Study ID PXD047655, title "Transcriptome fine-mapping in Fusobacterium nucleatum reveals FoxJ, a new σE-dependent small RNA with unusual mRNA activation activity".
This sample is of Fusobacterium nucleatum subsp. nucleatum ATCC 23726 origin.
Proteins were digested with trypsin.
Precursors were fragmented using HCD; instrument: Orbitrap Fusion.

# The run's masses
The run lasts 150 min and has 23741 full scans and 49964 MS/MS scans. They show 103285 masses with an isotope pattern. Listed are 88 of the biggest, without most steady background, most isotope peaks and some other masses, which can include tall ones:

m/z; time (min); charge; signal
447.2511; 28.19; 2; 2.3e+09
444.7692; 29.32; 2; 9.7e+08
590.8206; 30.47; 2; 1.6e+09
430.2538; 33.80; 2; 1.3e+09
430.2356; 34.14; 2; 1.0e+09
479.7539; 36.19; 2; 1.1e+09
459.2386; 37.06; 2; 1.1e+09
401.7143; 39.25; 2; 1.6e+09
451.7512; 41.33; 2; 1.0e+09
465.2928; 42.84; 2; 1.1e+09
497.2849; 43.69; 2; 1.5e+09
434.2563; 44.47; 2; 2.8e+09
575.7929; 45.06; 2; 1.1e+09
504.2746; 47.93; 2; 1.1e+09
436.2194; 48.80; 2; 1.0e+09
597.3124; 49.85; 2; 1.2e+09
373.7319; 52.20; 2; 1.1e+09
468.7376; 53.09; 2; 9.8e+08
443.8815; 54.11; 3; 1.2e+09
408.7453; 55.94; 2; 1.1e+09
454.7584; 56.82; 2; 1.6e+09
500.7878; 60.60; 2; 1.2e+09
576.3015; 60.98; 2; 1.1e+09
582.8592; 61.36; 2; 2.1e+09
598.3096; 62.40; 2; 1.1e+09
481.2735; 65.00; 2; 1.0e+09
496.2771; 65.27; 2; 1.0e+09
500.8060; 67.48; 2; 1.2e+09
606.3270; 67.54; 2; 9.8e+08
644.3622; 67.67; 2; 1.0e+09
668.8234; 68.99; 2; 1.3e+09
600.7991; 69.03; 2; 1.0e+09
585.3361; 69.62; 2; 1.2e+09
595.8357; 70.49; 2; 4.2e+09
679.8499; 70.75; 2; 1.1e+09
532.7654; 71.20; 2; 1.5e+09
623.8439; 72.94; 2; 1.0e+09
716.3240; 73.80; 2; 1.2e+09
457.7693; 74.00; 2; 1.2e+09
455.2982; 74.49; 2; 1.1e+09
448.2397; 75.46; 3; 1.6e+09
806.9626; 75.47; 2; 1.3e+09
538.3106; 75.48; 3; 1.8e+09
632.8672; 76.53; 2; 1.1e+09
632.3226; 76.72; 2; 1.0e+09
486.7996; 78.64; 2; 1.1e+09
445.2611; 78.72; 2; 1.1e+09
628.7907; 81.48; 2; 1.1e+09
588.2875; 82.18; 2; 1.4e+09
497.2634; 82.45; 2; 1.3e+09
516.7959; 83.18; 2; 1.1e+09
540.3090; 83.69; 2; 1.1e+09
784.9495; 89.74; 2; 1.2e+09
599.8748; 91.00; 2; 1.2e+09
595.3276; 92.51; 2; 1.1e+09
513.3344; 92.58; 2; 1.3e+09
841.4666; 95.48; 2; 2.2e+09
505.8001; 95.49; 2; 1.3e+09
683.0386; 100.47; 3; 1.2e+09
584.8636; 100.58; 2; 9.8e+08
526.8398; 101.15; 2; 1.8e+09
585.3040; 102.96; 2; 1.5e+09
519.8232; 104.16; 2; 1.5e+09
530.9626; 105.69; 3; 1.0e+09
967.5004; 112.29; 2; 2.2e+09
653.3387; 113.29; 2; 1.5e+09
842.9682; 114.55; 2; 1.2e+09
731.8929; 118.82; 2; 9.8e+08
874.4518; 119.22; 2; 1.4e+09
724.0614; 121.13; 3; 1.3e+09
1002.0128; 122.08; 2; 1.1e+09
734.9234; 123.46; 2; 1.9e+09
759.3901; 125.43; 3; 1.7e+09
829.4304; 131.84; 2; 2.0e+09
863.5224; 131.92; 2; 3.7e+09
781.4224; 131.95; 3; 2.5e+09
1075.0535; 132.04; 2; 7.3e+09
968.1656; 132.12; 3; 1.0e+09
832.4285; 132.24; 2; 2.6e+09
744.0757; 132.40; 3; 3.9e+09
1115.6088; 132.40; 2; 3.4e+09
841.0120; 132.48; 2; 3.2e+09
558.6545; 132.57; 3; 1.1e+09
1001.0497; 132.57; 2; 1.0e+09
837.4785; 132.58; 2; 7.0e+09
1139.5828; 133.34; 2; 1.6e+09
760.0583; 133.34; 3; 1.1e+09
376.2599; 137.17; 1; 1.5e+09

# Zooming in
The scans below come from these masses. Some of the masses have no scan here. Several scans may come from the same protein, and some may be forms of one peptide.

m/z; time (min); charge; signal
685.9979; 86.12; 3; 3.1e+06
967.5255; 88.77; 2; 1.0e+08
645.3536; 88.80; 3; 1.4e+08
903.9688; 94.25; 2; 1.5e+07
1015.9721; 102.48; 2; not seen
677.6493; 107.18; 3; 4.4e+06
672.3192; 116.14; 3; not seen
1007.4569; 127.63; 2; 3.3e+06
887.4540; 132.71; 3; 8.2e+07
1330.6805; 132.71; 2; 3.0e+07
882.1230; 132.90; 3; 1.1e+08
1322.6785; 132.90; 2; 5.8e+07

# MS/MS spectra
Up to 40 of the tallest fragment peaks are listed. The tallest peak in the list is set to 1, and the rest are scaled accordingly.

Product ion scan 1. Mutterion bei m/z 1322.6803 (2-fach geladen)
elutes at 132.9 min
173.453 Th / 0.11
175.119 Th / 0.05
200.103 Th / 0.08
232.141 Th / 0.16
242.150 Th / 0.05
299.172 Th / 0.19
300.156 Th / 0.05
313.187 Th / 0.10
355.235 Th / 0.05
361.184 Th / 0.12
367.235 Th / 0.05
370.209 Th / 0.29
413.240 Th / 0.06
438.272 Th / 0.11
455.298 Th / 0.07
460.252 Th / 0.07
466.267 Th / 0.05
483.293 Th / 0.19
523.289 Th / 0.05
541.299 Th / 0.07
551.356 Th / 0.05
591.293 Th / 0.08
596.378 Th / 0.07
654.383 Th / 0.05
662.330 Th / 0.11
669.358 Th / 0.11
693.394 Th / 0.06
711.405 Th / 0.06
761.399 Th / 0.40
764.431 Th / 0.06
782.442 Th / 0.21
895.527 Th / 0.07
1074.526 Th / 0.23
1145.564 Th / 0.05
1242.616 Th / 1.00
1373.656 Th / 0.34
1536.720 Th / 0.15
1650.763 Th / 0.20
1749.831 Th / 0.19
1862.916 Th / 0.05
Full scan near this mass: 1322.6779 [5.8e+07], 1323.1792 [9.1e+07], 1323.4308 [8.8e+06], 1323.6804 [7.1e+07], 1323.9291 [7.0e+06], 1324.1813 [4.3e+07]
Peptide matches:
  GIQALLDAIVNYMPAPTDVAMVEGR - 99%
Fragment matches:
173.453 Th / 0.11 (unknown)
175.119 Th / 0.05 (y1)
200.103 Th / 0.08 (internal QA)
232.141 Th / 0.16 (y2)
242.150 Th / 0.05 (internal IQ)
299.172 Th / 0.19 (b3)
300.156 Th / 0.05 (internal LDA)
313.187 Th / 0.10 (internal IQA)
355.235 Th / 0.05 (unknown)
361.184 Th / 0.12 (y3)
367.235 Th / 0.05 (unknown)
370.209 Th / 0.29 (b4)
413.240 Th / 0.06 (internal ALLD)
438.272 Th / 0.11 (unknown)
455.298 Th / 0.07 (a5)
460.252 Th / 0.07 (y4)
466.267 Th / 0.05 (b5-NH3)
483.293 Th / 0.19 (b5)
523.289 Th / 0.05 (unknown)
541.299 Th / 0.07 (unknown)
551.356 Th / 0.05 (unknown)
591.293 Th / 0.08 (y5)
596.378 Th / 0.07 (b6)
654.383 Th / 0.05 (unknown)
662.330 Th / 0.11 (y6)
669.358 Th / 0.11 (unknown)
693.394 Th / 0.06 (b7-H2O)
711.405 Th / 0.06 (b7)
761.399 Th / 0.40 (y7)
764.431 Th / 0.06 (b8-H2O)
782.442 Th / 0.21 (b8)
895.527 Th / 0.07 (b9)
1074.526 Th / 0.23 (y10)
1145.564 Th / 0.05 (y11)
1242.616 Th / 1.00 (y12)
1373.656 Th / 0.34 (y13)
1536.720 Th / 0.15 (y14)
1650.763 Th / 0.20 (y15)
1749.831 Th / 0.19 (y16)
1862.916 Th / 0.05 (y17)

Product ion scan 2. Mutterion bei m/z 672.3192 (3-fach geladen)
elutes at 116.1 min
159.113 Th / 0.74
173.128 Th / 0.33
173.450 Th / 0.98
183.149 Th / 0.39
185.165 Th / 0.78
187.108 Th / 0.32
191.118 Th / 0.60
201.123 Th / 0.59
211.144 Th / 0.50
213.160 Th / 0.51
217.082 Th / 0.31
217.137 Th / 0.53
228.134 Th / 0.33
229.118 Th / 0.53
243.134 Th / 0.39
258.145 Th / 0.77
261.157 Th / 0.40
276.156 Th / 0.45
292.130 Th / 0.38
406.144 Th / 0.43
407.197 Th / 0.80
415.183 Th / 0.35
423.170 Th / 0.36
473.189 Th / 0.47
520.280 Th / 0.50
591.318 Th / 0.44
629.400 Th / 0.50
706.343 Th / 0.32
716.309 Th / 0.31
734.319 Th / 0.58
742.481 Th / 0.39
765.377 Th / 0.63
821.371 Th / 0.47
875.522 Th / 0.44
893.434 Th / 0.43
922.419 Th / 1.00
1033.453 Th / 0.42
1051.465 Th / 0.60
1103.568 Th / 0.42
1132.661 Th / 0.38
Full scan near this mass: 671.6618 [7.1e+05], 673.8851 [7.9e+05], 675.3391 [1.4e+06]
Peptide matches:
  QYMLESIVETDDALMEK - 99%
Fragment matches:
159.113 Th / 0.74 (unknown)
173.128 Th / 0.33 (unknown)
173.450 Th / 0.98 (unknown)
183.149 Th / 0.39 (unknown)
185.165 Th / 0.78 (unknown)
187.108 Th / 0.32 (unknown)
191.118 Th / 0.60 (unknown)
201.123 Th / 0.59 (unknown)
211.144 Th / 0.50 (unknown)
213.160 Th / 0.51 (unknown)
217.082 Th / 0.31 (unknown)
217.137 Th / 0.53 (unknown)
228.134 Th / 0.33 (unknown)
229.118 Th / 0.53 (unknown)
243.134 Th / 0.39 (unknown)
258.145 Th / 0.77 (y2-H2O)
261.157 Th / 0.40 (unknown)
276.156 Th / 0.45 (y2)
292.130 Th / 0.38 (b2)
406.144 Th / 0.43 (b3-NH3)
407.197 Th / 0.80 (y3)
415.183 Th / 0.35 (internal DDAL)
423.170 Th / 0.36 (b3)
473.189 Th / 0.47 (unknown)
520.280 Th / 0.50 (y4)
591.318 Th / 0.44 (y5)
629.400 Th / 0.50 (unknown)
706.343 Th / 0.32 (y6)
716.309 Th / 0.31 (unknown)
734.319 Th / 0.58 (b6-H2O)
742.481 Th / 0.39 (unknown)
765.377 Th / 0.63 (unknown)
821.371 Th / 0.47 (y7)
875.522 Th / 0.44 (unknown)
893.434 Th / 0.43 (unknown)
922.419 Th / 1.00 (y8)
1033.453 Th / 0.42 (y9-H2O)
1051.465 Th / 0.60 (y9)
1103.568 Th / 0.42 (unknown)
1132.661 Th / 0.38 (unknown)

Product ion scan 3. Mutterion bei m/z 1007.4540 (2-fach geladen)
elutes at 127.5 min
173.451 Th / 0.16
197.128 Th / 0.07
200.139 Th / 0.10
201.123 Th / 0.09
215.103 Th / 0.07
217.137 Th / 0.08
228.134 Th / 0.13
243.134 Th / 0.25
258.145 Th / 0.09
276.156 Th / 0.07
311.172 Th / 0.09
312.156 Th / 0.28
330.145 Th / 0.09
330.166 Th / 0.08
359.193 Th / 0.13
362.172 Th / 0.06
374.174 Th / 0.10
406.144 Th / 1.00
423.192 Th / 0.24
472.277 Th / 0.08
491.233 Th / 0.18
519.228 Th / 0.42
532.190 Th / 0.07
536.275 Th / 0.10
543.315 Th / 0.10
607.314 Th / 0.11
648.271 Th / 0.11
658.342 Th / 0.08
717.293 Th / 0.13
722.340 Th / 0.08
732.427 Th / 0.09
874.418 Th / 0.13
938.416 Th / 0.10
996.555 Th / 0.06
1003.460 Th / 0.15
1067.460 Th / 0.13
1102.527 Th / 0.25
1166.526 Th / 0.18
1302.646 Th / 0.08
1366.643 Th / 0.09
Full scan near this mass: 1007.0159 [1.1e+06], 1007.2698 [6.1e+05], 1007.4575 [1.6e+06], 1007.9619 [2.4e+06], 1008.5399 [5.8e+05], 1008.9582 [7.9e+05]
Peptide matches:
  [-17.0265]-QYMLESIVETDDALM[+15.9949]EK - 99%
Fragment matches:
173.451 Th / 0.16 (unknown)
197.128 Th / 0.07 (unknown)
200.139 Th / 0.10 (unknown)
201.123 Th / 0.09 (internal SI)
215.103 Th / 0.07 (unknown)
217.137 Th / 0.08 (unknown)
228.134 Th / 0.13 (unknown)
243.134 Th / 0.25 (internal LE)
258.145 Th / 0.09 (y2-H2O)
276.156 Th / 0.07 (y2)
311.172 Th / 0.09 (unknown)
312.156 Th / 0.28 (internal LES-H2O)
330.145 Th / 0.09 (unknown)
330.166 Th / 0.08 (internal LES)
359.193 Th / 0.13 (y3-CH4SO)
362.172 Th / 0.06 (unknown)
374.174 Th / 0.10 (internal MLE)
406.144 Th / 1.00 (b3)
423.192 Th / 0.24 (y3)
472.277 Th / 0.08 (y4-CH4SO)
491.233 Th / 0.18 (a4)
519.228 Th / 0.42 (b4)
532.190 Th / 0.07 (unknown)
536.275 Th / 0.10 (y4)
543.315 Th / 0.10 (y5-CH4SO)
607.314 Th / 0.11 (y5)
648.271 Th / 0.11 (b5)
658.342 Th / 0.08 (y6-CH4SO)
717.293 Th / 0.13 (b6-H2O)
722.340 Th / 0.08 (y6)
732.427 Th / 0.09 (unknown)
874.418 Th / 0.13 (y8-CH4SO)
938.416 Th / 0.10 (y8)
996.555 Th / 0.06 (unknown)
1003.460 Th / 0.15 (y9-CH4SO)
1067.460 Th / 0.13 (y9)
1102.527 Th / 0.25 (y10-CH4SO)
1166.526 Th / 0.18 (y10)
1302.646 Th / 0.08 (y12-CH4SO)
1366.643 Th / 0.09 (y12)

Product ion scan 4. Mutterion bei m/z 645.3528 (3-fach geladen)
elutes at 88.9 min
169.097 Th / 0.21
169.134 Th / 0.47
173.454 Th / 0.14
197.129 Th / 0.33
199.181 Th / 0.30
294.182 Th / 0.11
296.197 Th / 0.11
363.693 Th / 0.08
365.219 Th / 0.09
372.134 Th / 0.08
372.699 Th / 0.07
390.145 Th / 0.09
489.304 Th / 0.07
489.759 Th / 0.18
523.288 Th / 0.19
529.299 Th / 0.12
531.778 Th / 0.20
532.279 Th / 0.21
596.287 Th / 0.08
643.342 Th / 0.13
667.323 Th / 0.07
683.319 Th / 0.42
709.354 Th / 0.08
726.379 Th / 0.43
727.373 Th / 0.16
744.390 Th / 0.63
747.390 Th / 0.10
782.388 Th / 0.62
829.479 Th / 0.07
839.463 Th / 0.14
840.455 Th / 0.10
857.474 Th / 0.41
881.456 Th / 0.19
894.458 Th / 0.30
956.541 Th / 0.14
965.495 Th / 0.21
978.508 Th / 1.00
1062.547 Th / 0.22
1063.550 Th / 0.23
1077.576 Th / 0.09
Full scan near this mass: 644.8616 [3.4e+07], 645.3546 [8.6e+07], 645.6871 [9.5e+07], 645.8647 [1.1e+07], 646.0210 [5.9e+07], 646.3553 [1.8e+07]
Peptide matches:
  KATIDNTIVPVVC[+57.0215]GTAFK - 99%
Fragment matches:
169.097 Th / 0.21 (unknown)
169.134 Th / 0.47 (internal VP-CO)
173.454 Th / 0.14 (unknown)
197.129 Th / 0.33 (internal VP)
199.181 Th / 0.30 (unknown)
294.182 Th / 0.11 (y2)
296.197 Th / 0.11 (internal VPV)
363.693 Th / 0.08 (b7-H2O++)
365.219 Th / 0.09 (y3)
372.134 Th / 0.08 (unknown)
372.699 Th / 0.07 (b7++)
390.145 Th / 0.09 (internal C[+57.0215]GTA)
489.304 Th / 0.07 (unknown)
489.759 Th / 0.18 (y9++)
523.288 Th / 0.19 (y5)
529.299 Th / 0.12 (b5)
531.778 Th / 0.20 (unknown)
532.279 Th / 0.21 (unknown)
596.287 Th / 0.08 (unknown)
643.342 Th / 0.13 (b6)
667.323 Th / 0.07 (unknown)
683.319 Th / 0.42 (y6)
709.354 Th / 0.08 (unknown)
726.379 Th / 0.43 (b7-H2O)
727.373 Th / 0.16 (unknown)
744.390 Th / 0.63 (b7)
747.390 Th / 0.10 (unknown)
782.388 Th / 0.62 (y7)
829.479 Th / 0.07 (a8)
839.463 Th / 0.14 (b8-H2O)
840.455 Th / 0.10 (b8-NH3)
857.474 Th / 0.41 (b8)
881.456 Th / 0.19 (y8)
894.458 Th / 0.30 (unknown)
956.541 Th / 0.14 (b9)
965.495 Th / 0.21 (unknown)
978.508 Th / 1.00 (y9)
1062.547 Th / 0.22 (unknown)
1063.550 Th / 0.23 (unknown)
1077.576 Th / 0.09 (y10)
Probably mixed in: IIPAFEEATGIK (2+, m/z 644.86): y5 489.304, y7 747.390, y8 894.458, y9 965.495, y10 1062.547

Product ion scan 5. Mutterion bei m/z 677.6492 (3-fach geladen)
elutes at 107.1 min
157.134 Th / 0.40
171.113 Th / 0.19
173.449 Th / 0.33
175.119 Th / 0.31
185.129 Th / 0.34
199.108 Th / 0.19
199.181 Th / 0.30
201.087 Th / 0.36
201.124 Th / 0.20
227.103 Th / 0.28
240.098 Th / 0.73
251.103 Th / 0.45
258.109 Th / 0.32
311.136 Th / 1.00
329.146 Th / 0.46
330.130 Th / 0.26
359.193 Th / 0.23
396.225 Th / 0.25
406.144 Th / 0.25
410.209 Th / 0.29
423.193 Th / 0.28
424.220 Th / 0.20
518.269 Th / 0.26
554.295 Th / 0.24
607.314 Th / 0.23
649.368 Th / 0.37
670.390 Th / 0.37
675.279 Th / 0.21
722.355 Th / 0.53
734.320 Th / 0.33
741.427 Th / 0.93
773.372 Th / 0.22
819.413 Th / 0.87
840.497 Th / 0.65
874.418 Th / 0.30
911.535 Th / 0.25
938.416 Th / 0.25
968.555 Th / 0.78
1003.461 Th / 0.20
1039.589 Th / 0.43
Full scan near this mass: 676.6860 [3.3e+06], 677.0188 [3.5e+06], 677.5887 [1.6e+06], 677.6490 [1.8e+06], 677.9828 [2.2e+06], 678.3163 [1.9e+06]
Relative to scan 2, the neutral mass is about 15.99 Da heavier. Moved by the same mass: scan 2's y3 to 423.193, y5 to 607.314, y8 to 938.416.
Peptide matches:
  QYMLESIVETDDALM[+15.9949]EK - 60%
  another sequence or form - 40%
Fragment matches:
157.134 Th / 0.40 (unknown)
171.113 Th / 0.19 (unknown)
173.449 Th / 0.33 (unknown)
175.119 Th / 0.31 (unknown)
185.129 Th / 0.34 (unknown)
199.108 Th / 0.19 (unknown)
199.181 Th / 0.30 (unknown)
201.087 Th / 0.36 (unknown)
201.124 Th / 0.20 (unknown)
227.103 Th / 0.28 (unknown)
240.098 Th / 0.73 (unknown)
251.103 Th / 0.45 (unknown)
258.109 Th / 0.32 (unknown)
311.136 Th / 1.00 (unknown)
329.146 Th / 0.46 (unknown)
330.130 Th / 0.26 (unknown)
359.193 Th / 0.23 (y3-CH4SO)
396.225 Th / 0.25 (unknown)
406.144 Th / 0.25 (b3-NH3)
410.209 Th / 0.29 (unknown)
423.193 Th / 0.28 (y3)
424.220 Th / 0.20 (unknown)
518.269 Th / 0.26 (y4-H2O)
554.295 Th / 0.24 (unknown)
607.314 Th / 0.23 (y5)
649.368 Th / 0.37 (unknown)
670.390 Th / 0.37 (unknown)
675.279 Th / 0.21 (unknown)
722.355 Th / 0.53 (unknown)
734.320 Th / 0.33 (b6-H2O)
741.427 Th / 0.93 (unknown)
773.372 Th / 0.22 (y7-CH4SO)
819.413 Th / 0.87 (unknown)
840.497 Th / 0.65 (unknown)
874.418 Th / 0.30 (y8-CH4SO)
911.535 Th / 0.25 (unknown)
938.416 Th / 0.25 (y8)
968.555 Th / 0.78 (unknown)
1003.461 Th / 0.20 (y9-CH4SO)
1039.589 Th / 0.43 (unknown)

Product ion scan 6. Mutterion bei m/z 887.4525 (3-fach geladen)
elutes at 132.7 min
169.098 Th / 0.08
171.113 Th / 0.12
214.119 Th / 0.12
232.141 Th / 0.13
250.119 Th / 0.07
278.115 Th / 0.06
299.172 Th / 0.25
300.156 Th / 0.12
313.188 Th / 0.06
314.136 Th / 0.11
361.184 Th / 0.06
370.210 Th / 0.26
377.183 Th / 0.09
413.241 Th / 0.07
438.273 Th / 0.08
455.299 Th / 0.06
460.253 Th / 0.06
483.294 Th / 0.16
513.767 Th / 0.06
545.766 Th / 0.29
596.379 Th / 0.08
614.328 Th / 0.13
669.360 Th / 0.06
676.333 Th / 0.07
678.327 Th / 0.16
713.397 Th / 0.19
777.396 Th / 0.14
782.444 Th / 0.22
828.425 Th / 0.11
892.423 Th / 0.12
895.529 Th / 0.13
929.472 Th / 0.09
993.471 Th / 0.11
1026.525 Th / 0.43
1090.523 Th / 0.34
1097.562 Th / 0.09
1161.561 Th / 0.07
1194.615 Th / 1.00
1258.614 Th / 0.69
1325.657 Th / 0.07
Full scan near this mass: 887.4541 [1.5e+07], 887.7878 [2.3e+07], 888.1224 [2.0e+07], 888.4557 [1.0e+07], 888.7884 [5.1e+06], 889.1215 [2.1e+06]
Relative to scan 1, this peptide measures about 15.99 Da heavier. The peaks in common include scan 1's b4, b5, b6, b8, b9, y2, y3 and y4. Shifted by that mass: scan 1's y6 to 678.327, y7 to 777.396, y10 to 1090.523, y11 to 1161.561, y12 to 1258.614.
Peptide matches:
  GIQALLDAIVNYMPAPTDVAM[+15.9949]VEGR - 99%
Fragment matches:
169.098 Th / 0.08 (internal PA)
171.113 Th / 0.12 (b2)
214.119 Th / 0.12 (internal VN)
232.141 Th / 0.13 (y2)
250.119 Th / 0.07 (internal NY-CO)
278.115 Th / 0.06 (internal NY)
299.172 Th / 0.25 (b3)
300.156 Th / 0.12 (internal LDA)
313.188 Th / 0.06 (internal IQA)
314.136 Th / 0.11 (internal PTD)
361.184 Th / 0.06 (y3)
370.210 Th / 0.26 (b4)
377.183 Th / 0.09 (internal VNY)
413.241 Th / 0.07 (internal ALLD)
438.273 Th / 0.08 (unknown)
455.299 Th / 0.06 (a5)
460.253 Th / 0.06 (y4)
483.294 Th / 0.16 (b5)
513.767 Th / 0.06 (y10-CH4SO++)
545.766 Th / 0.29 (y10++)
596.379 Th / 0.08 (b6)
614.328 Th / 0.13 (y6-CH4SO)
669.360 Th / 0.06 (unknown)
676.333 Th / 0.07 (unknown)
678.327 Th / 0.16 (y6)
713.397 Th / 0.19 (y7-CH4SO)
777.396 Th / 0.14 (y7)
782.444 Th / 0.22 (b8)
828.425 Th / 0.11 (y8-CH4SO)
892.423 Th / 0.12 (y8)
895.529 Th / 0.13 (b9)
929.472 Th / 0.09 (y9-CH4SO)
993.471 Th / 0.11 (y9)
1026.525 Th / 0.43 (y10-CH4SO)
1090.523 Th / 0.34 (y10)
1097.562 Th / 0.09 (y11-CH4SO)
1161.561 Th / 0.07 (y11)
1194.615 Th / 1.00 (y12-CH4SO)
1258.614 Th / 0.69 (y12)
1325.657 Th / 0.07 (y13-CH4SO)

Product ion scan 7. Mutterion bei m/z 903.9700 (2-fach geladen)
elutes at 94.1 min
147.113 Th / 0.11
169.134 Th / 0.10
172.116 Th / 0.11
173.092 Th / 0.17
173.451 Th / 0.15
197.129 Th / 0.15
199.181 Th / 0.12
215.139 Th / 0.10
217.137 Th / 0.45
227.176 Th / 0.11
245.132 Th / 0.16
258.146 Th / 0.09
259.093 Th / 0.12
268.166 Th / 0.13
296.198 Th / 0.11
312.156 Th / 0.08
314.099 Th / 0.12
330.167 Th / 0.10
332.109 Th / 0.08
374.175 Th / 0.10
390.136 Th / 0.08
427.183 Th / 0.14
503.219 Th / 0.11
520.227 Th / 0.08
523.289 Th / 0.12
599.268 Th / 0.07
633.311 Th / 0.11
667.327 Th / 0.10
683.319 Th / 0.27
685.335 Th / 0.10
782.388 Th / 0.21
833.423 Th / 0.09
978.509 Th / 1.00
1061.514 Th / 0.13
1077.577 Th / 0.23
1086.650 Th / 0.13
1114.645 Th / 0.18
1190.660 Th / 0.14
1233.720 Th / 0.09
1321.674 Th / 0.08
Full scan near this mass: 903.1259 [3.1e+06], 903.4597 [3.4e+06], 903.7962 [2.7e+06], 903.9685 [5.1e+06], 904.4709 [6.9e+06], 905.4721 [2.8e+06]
Against scan 4, this peptide measures about 127.11 Da lighter. The peaks in common include that scan's y5, y6, y7, y9 and y10.
Peptide matches:
  ATIDN[+0.9840]TIVPVVC[+57.0215]GTAFK - 95%
Fragment matches:
147.113 Th / 0.11 (y1)
169.134 Th / 0.10 (internal VP-CO)
172.116 Th / 0.11 (unknown)
173.092 Th / 0.17 (b2)
173.451 Th / 0.15 (unknown)
197.129 Th / 0.15 (internal VP)
199.181 Th / 0.12 (unknown)
215.139 Th / 0.10 (internal TI)
217.137 Th / 0.45 (unknown)
227.176 Th / 0.11 (unknown)
245.132 Th / 0.16 (unknown)
258.146 Th / 0.09 (unknown)
259.093 Th / 0.12 (unknown)
268.166 Th / 0.13 (b3-H2O)
296.198 Th / 0.11 (internal VPV)
312.156 Th / 0.08 (internal TID-H2O)
314.099 Th / 0.12 (internal DN[+0.9840]T-H2O)
330.167 Th / 0.10 (internal TID)
332.109 Th / 0.08 (internal DN[+0.9840]T)
374.175 Th / 0.10 (unknown)
390.136 Th / 0.08 (unknown)
427.183 Th / 0.14 (unknown)
503.219 Th / 0.11 (unknown)
520.227 Th / 0.08 (unknown)
523.289 Th / 0.12 (y5)
599.268 Th / 0.07 (b6-H2O)
633.311 Th / 0.11 (unknown)
667.327 Th / 0.10 (unknown)
683.319 Th / 0.27 (y6)
685.335 Th / 0.10 (unknown)
782.388 Th / 0.21 (y7)
833.423 Th / 0.09 (unknown)
978.509 Th / 1.00 (y9)
1061.514 Th / 0.13 (unknown)
1077.577 Th / 0.23 (y10)
1086.650 Th / 0.13 (unknown)
1114.645 Th / 0.18 (unknown)
1190.660 Th / 0.14 (y11)
1233.720 Th / 0.09 (unknown)
1321.674 Th / 0.08 (unknown)

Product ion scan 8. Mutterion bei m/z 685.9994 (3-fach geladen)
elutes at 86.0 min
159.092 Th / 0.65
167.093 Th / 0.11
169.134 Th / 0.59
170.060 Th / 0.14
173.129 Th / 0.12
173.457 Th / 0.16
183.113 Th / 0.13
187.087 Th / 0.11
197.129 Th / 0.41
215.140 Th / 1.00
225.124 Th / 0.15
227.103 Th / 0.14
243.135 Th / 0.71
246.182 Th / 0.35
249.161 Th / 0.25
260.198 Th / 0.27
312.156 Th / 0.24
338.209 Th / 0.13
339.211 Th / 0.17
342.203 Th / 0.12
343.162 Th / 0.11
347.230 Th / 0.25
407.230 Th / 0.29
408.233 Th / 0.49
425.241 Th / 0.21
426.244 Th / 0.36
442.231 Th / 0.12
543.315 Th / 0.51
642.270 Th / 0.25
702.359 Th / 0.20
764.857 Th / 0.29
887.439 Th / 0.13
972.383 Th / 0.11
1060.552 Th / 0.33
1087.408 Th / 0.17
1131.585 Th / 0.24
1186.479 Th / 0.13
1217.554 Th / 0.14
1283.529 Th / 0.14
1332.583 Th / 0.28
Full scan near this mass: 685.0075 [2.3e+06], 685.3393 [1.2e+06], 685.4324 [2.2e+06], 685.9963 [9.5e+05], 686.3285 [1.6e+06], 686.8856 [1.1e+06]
Peptide matches:
  EIVWPVDSDQGQH[+57.0215]FDVK - 70%
  another sequence or form - 30%
Fragment matches:
159.092 Th / 0.65 (W immonium)
167.093 Th / 0.11 (unknown)
169.134 Th / 0.59 (unknown)
170.060 Th / 0.14 (unknown)
173.129 Th / 0.12 (unknown)
173.457 Th / 0.16 (unknown)
183.113 Th / 0.13 (unknown)
187.087 Th / 0.11 (unknown)
197.129 Th / 0.41 (unknown)
215.140 Th / 1.00 (a2)
225.124 Th / 0.15 (b2-H2O)
227.103 Th / 0.14 (unknown)
243.135 Th / 0.71 (b2)
246.182 Th / 0.35 (y2)
249.161 Th / 0.25 (unknown)
260.198 Th / 0.27 (unknown)
312.156 Th / 0.24 (internal PVD)
338.209 Th / 0.13 (unknown)
339.211 Th / 0.17 (unknown)
342.203 Th / 0.12 (b3)
343.162 Th / 0.11 (unknown)
347.230 Th / 0.25 (unknown)
407.230 Th / 0.29 (unknown)
408.233 Th / 0.49 (unknown)
425.241 Th / 0.21 (unknown)
426.244 Th / 0.36 (unknown)
442.231 Th / 0.12 (unknown)
543.315 Th / 0.51 (unknown)
642.270 Th / 0.25 (internal PVDSDQ)
702.359 Th / 0.20 (y5)
764.857 Th / 0.29 (y13++)
887.439 Th / 0.13 (y7)
972.383 Th / 0.11 (unknown)
1060.552 Th / 0.33 (unknown)
1087.408 Th / 0.17 (unknown)
1131.585 Th / 0.24 (unknown)
1186.479 Th / 0.13 (unknown)
1217.554 Th / 0.14 (y10)
1283.529 Th / 0.14 (unknown)
1332.583 Th / 0.28 (y11)

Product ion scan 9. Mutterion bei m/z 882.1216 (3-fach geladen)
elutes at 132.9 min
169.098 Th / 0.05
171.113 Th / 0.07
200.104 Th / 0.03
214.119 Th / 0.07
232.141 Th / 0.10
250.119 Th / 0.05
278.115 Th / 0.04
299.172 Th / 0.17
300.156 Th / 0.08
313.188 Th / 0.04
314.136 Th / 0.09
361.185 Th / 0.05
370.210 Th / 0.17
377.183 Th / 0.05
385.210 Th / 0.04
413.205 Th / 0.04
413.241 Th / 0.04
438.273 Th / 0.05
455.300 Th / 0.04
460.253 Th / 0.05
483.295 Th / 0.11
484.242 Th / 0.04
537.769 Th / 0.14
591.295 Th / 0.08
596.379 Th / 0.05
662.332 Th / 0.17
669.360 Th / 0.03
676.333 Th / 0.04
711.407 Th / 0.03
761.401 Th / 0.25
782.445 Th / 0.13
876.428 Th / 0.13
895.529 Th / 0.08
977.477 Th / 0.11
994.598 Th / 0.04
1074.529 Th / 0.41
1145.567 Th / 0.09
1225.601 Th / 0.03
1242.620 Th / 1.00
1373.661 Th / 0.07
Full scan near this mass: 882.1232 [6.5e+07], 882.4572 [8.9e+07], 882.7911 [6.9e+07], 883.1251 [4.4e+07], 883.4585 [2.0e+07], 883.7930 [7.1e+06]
Same neutral mass as scan 1, in a different charge state and at about the same time. The peaks in common include that scan's y4, y5, y6, y7, y10, y11, y12 and y13.
Peptide matches:
  GIQALLDAIVNYMPAPTDVAMVEGR - 99%
Fragment matches:
169.098 Th / 0.05 (internal PA)
171.113 Th / 0.07 (b2)
200.104 Th / 0.03 (internal QA)
214.119 Th / 0.07 (internal VN)
232.141 Th / 0.10 (y2)
250.119 Th / 0.05 (internal NY-CO)
278.115 Th / 0.04 (internal NY)
299.172 Th / 0.17 (b3)
300.156 Th / 0.08 (internal LDA)
313.188 Th / 0.04 (internal IQA)
314.136 Th / 0.09 (internal PTD)
361.185 Th / 0.05 (y3)
370.210 Th / 0.17 (b4)
377.183 Th / 0.05 (internal VNY)
385.210 Th / 0.04 (unknown)
413.205 Th / 0.04 (internal PTDV)
413.241 Th / 0.04 (internal ALLD)
438.273 Th / 0.05 (unknown)
455.300 Th / 0.04 (a5)
460.253 Th / 0.05 (y4)
483.295 Th / 0.11 (b5)
484.242 Th / 0.04 (internal PTDVA)
537.769 Th / 0.14 (y10++)
591.295 Th / 0.08 (y5)
596.379 Th / 0.05 (b6)
662.332 Th / 0.17 (y6)
669.360 Th / 0.03 (unknown)
676.333 Th / 0.04 (unknown)
711.407 Th / 0.03 (b7)
761.401 Th / 0.25 (y7)
782.445 Th / 0.13 (b8)
876.428 Th / 0.13 (y8)
895.529 Th / 0.08 (b9)
977.477 Th / 0.11 (y9)
994.598 Th / 0.04 (b10)
1074.529 Th / 0.41 (y10)
1145.567 Th / 0.09 (y11)
1225.601 Th / 0.03 (y12-NH3)
1242.620 Th / 1.00 (y12)
1373.661 Th / 0.07 (y13)

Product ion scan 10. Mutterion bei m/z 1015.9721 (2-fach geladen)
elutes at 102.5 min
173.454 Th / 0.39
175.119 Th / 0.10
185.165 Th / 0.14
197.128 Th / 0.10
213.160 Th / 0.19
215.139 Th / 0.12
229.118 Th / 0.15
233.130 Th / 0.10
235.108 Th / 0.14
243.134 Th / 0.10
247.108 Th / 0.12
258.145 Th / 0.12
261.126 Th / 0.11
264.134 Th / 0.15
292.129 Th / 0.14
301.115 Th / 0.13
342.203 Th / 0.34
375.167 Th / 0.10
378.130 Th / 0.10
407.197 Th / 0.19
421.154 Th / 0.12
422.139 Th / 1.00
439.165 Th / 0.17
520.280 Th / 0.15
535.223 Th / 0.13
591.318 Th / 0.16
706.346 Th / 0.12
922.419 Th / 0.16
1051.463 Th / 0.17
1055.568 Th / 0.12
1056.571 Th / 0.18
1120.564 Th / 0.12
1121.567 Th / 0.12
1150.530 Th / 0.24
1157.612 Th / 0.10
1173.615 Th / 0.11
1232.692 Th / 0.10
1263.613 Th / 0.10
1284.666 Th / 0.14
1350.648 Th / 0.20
Compared with scan 2, the neutral mass is about 15.99 Da heavier. Recurring here: that scan's b2, y3, y4, y5, y6, y8 and y9. Moved by the same mass: scan 2's b3 to 439.165.
Peptide matches:
  QYM[+15.9949]LESIVETDDALMEK - 99%
Fragment matches:
173.454 Th / 0.39 (unknown)
175.119 Th / 0.10 (unknown)
185.165 Th / 0.14 (internal IV-CO)
197.128 Th / 0.10 (unknown)
213.160 Th / 0.19 (internal IV)
215.139 Th / 0.12 (internal LE-CO)
229.118 Th / 0.15 (internal VE)
233.130 Th / 0.10 (internal M[+15.9949]L-CO)
235.108 Th / 0.14 (unknown)
243.134 Th / 0.10 (internal LE)
247.108 Th / 0.12 (unknown)
258.145 Th / 0.12 (y2-H2O)
261.126 Th / 0.11 (internal M[+15.9949]L)
264.134 Th / 0.15 (a2)
292.129 Th / 0.14 (b2)
301.115 Th / 0.13 (unknown)
342.203 Th / 0.34 (internal IVE)
375.167 Th / 0.10 (b3-CH4SO)
378.130 Th / 0.10 (unknown)
407.197 Th / 0.19 (y3)
421.154 Th / 0.12 (b3-H2O)
422.139 Th / 1.00 (b3-NH3)
439.165 Th / 0.17 (b3)
520.280 Th / 0.15 (y4)
535.223 Th / 0.13 (b4-NH3)
591.318 Th / 0.16 (y5)
706.346 Th / 0.12 (y6)
922.419 Th / 0.16 (y8)
1051.463 Th / 0.17 (y9)
1055.568 Th / 0.12 (unknown)
1056.571 Th / 0.18 (unknown)
1120.564 Th / 0.12 (unknown)
1121.567 Th / 0.12 (unknown)
1150.530 Th / 0.24 (y10)
1157.612 Th / 0.10 (unknown)
1173.615 Th / 0.11 (unknown)
1232.692 Th / 0.10 (unknown)
1263.613 Th / 0.10 (y11)
1284.666 Th / 0.14 (unknown)
1350.648 Th / 0.20 (y12)

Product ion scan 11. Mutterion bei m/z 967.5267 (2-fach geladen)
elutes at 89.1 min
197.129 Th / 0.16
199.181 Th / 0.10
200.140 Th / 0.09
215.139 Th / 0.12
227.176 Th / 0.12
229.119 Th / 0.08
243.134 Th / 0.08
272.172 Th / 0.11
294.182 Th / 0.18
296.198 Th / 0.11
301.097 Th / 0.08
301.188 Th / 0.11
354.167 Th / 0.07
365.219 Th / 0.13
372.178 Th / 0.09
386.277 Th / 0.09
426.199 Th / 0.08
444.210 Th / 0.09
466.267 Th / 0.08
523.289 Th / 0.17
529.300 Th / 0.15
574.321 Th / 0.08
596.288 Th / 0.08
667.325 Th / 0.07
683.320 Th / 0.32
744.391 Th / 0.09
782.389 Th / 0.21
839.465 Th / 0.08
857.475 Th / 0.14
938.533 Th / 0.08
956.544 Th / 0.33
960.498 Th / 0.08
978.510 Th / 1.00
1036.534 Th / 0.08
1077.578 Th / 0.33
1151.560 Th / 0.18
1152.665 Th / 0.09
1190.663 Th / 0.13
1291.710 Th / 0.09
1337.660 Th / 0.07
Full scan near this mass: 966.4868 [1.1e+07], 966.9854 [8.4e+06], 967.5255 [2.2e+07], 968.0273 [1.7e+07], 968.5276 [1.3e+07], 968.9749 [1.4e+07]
Same neutral mass as scan 4, at another charge and at about the same time. Recurring here: that scan's b9, y2, y3, y5, y6, y7, y9 and y10.
Peptide matches:
  KATIDNTIVPVVC[+57.0215]GTAFK - 99%
Fragment matches:
197.129 Th / 0.16 (internal VP)
199.181 Th / 0.10 (unknown)
200.140 Th / 0.09 (b2)
215.139 Th / 0.12 (internal TI)
227.176 Th / 0.12 (unknown)
229.119 Th / 0.08 (internal ID)
243.134 Th / 0.08 (unknown)
272.172 Th / 0.11 (unknown)
294.182 Th / 0.18 (y2)
296.198 Th / 0.11 (internal VPV)
301.097 Th / 0.08 (unknown)
301.188 Th / 0.11 (b3)
354.167 Th / 0.07 (unknown)
365.219 Th / 0.13 (y3)
372.178 Th / 0.09 (unknown)
386.277 Th / 0.09 (unknown)
426.199 Th / 0.08 (unknown)
444.210 Th / 0.09 (internal TIDN)
466.267 Th / 0.08 (y4)
523.289 Th / 0.17 (y5)
529.300 Th / 0.15 (b5)
574.321 Th / 0.08 (unknown)
596.288 Th / 0.08 (unknown)
667.325 Th / 0.07 (unknown)
683.320 Th / 0.32 (y6)
744.391 Th / 0.09 (b7)
782.389 Th / 0.21 (y7)
839.465 Th / 0.08 (b8-H2O)
857.475 Th / 0.14 (b8)
938.533 Th / 0.08 (b9-H2O)
956.544 Th / 0.33 (b9)
960.498 Th / 0.08 (y9-H2O)
978.510 Th / 1.00 (y9)
1036.534 Th / 0.08 (unknown)
1077.578 Th / 0.33 (y10)
1151.560 Th / 0.18 (unknown)
1152.665 Th / 0.09 (b11)
1190.663 Th / 0.13 (y11)
1291.710 Th / 0.09 (y12)
1337.660 Th / 0.07 (unknown)

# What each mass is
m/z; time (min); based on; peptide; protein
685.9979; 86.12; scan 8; EIVWPVDSDQGQH[+57.0215]FDVK (uncertain); fusA, if the peptide is right
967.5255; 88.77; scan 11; KATIDNTIVPVVC[+57.0215]GTAFK; fusA
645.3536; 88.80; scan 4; KATIDNTIVPVVC[+57.0215]GTAFK; fusA
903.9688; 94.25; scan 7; ATIDN[+0.9840]TIVPVVC[+57.0215]GTAFK; fusA
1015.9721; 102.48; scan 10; QYM[+15.9949]LESIVETDDALMEK; fusA
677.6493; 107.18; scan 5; QYMLESIVETDDALM[+15.9949]EK (uncertain); fusA, if the peptide is right
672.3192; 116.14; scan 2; QYMLESIVETDDALMEK; fusA
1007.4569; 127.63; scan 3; [-17.0265]-QYMLESIVETDDALM[+15.9949]EK; fusA
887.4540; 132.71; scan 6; GIQALLDAIVNYMPAPTDVAM[+15.9949]VEGR; fusA
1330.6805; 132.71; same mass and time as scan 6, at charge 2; GIQALLDAIVNYMPAPTDVAM[+15.9949]VEGR; fusA
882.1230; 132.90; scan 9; GIQALLDAIVNYMPAPTDVAMVEGR; fusA
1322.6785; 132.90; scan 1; GIQALLDAIVNYMPAPTDVAMVEGR; fusA

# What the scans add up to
- Scans 1, 2, 3, 4, 6, 7, 9, 10 and 11: 4 peptides of Elongation factor G (fusA, Q8R602). These scans cover residues 214-230, 248-265 and 268-292 of its 693 residues. Scans 5 and 8 may belong here too.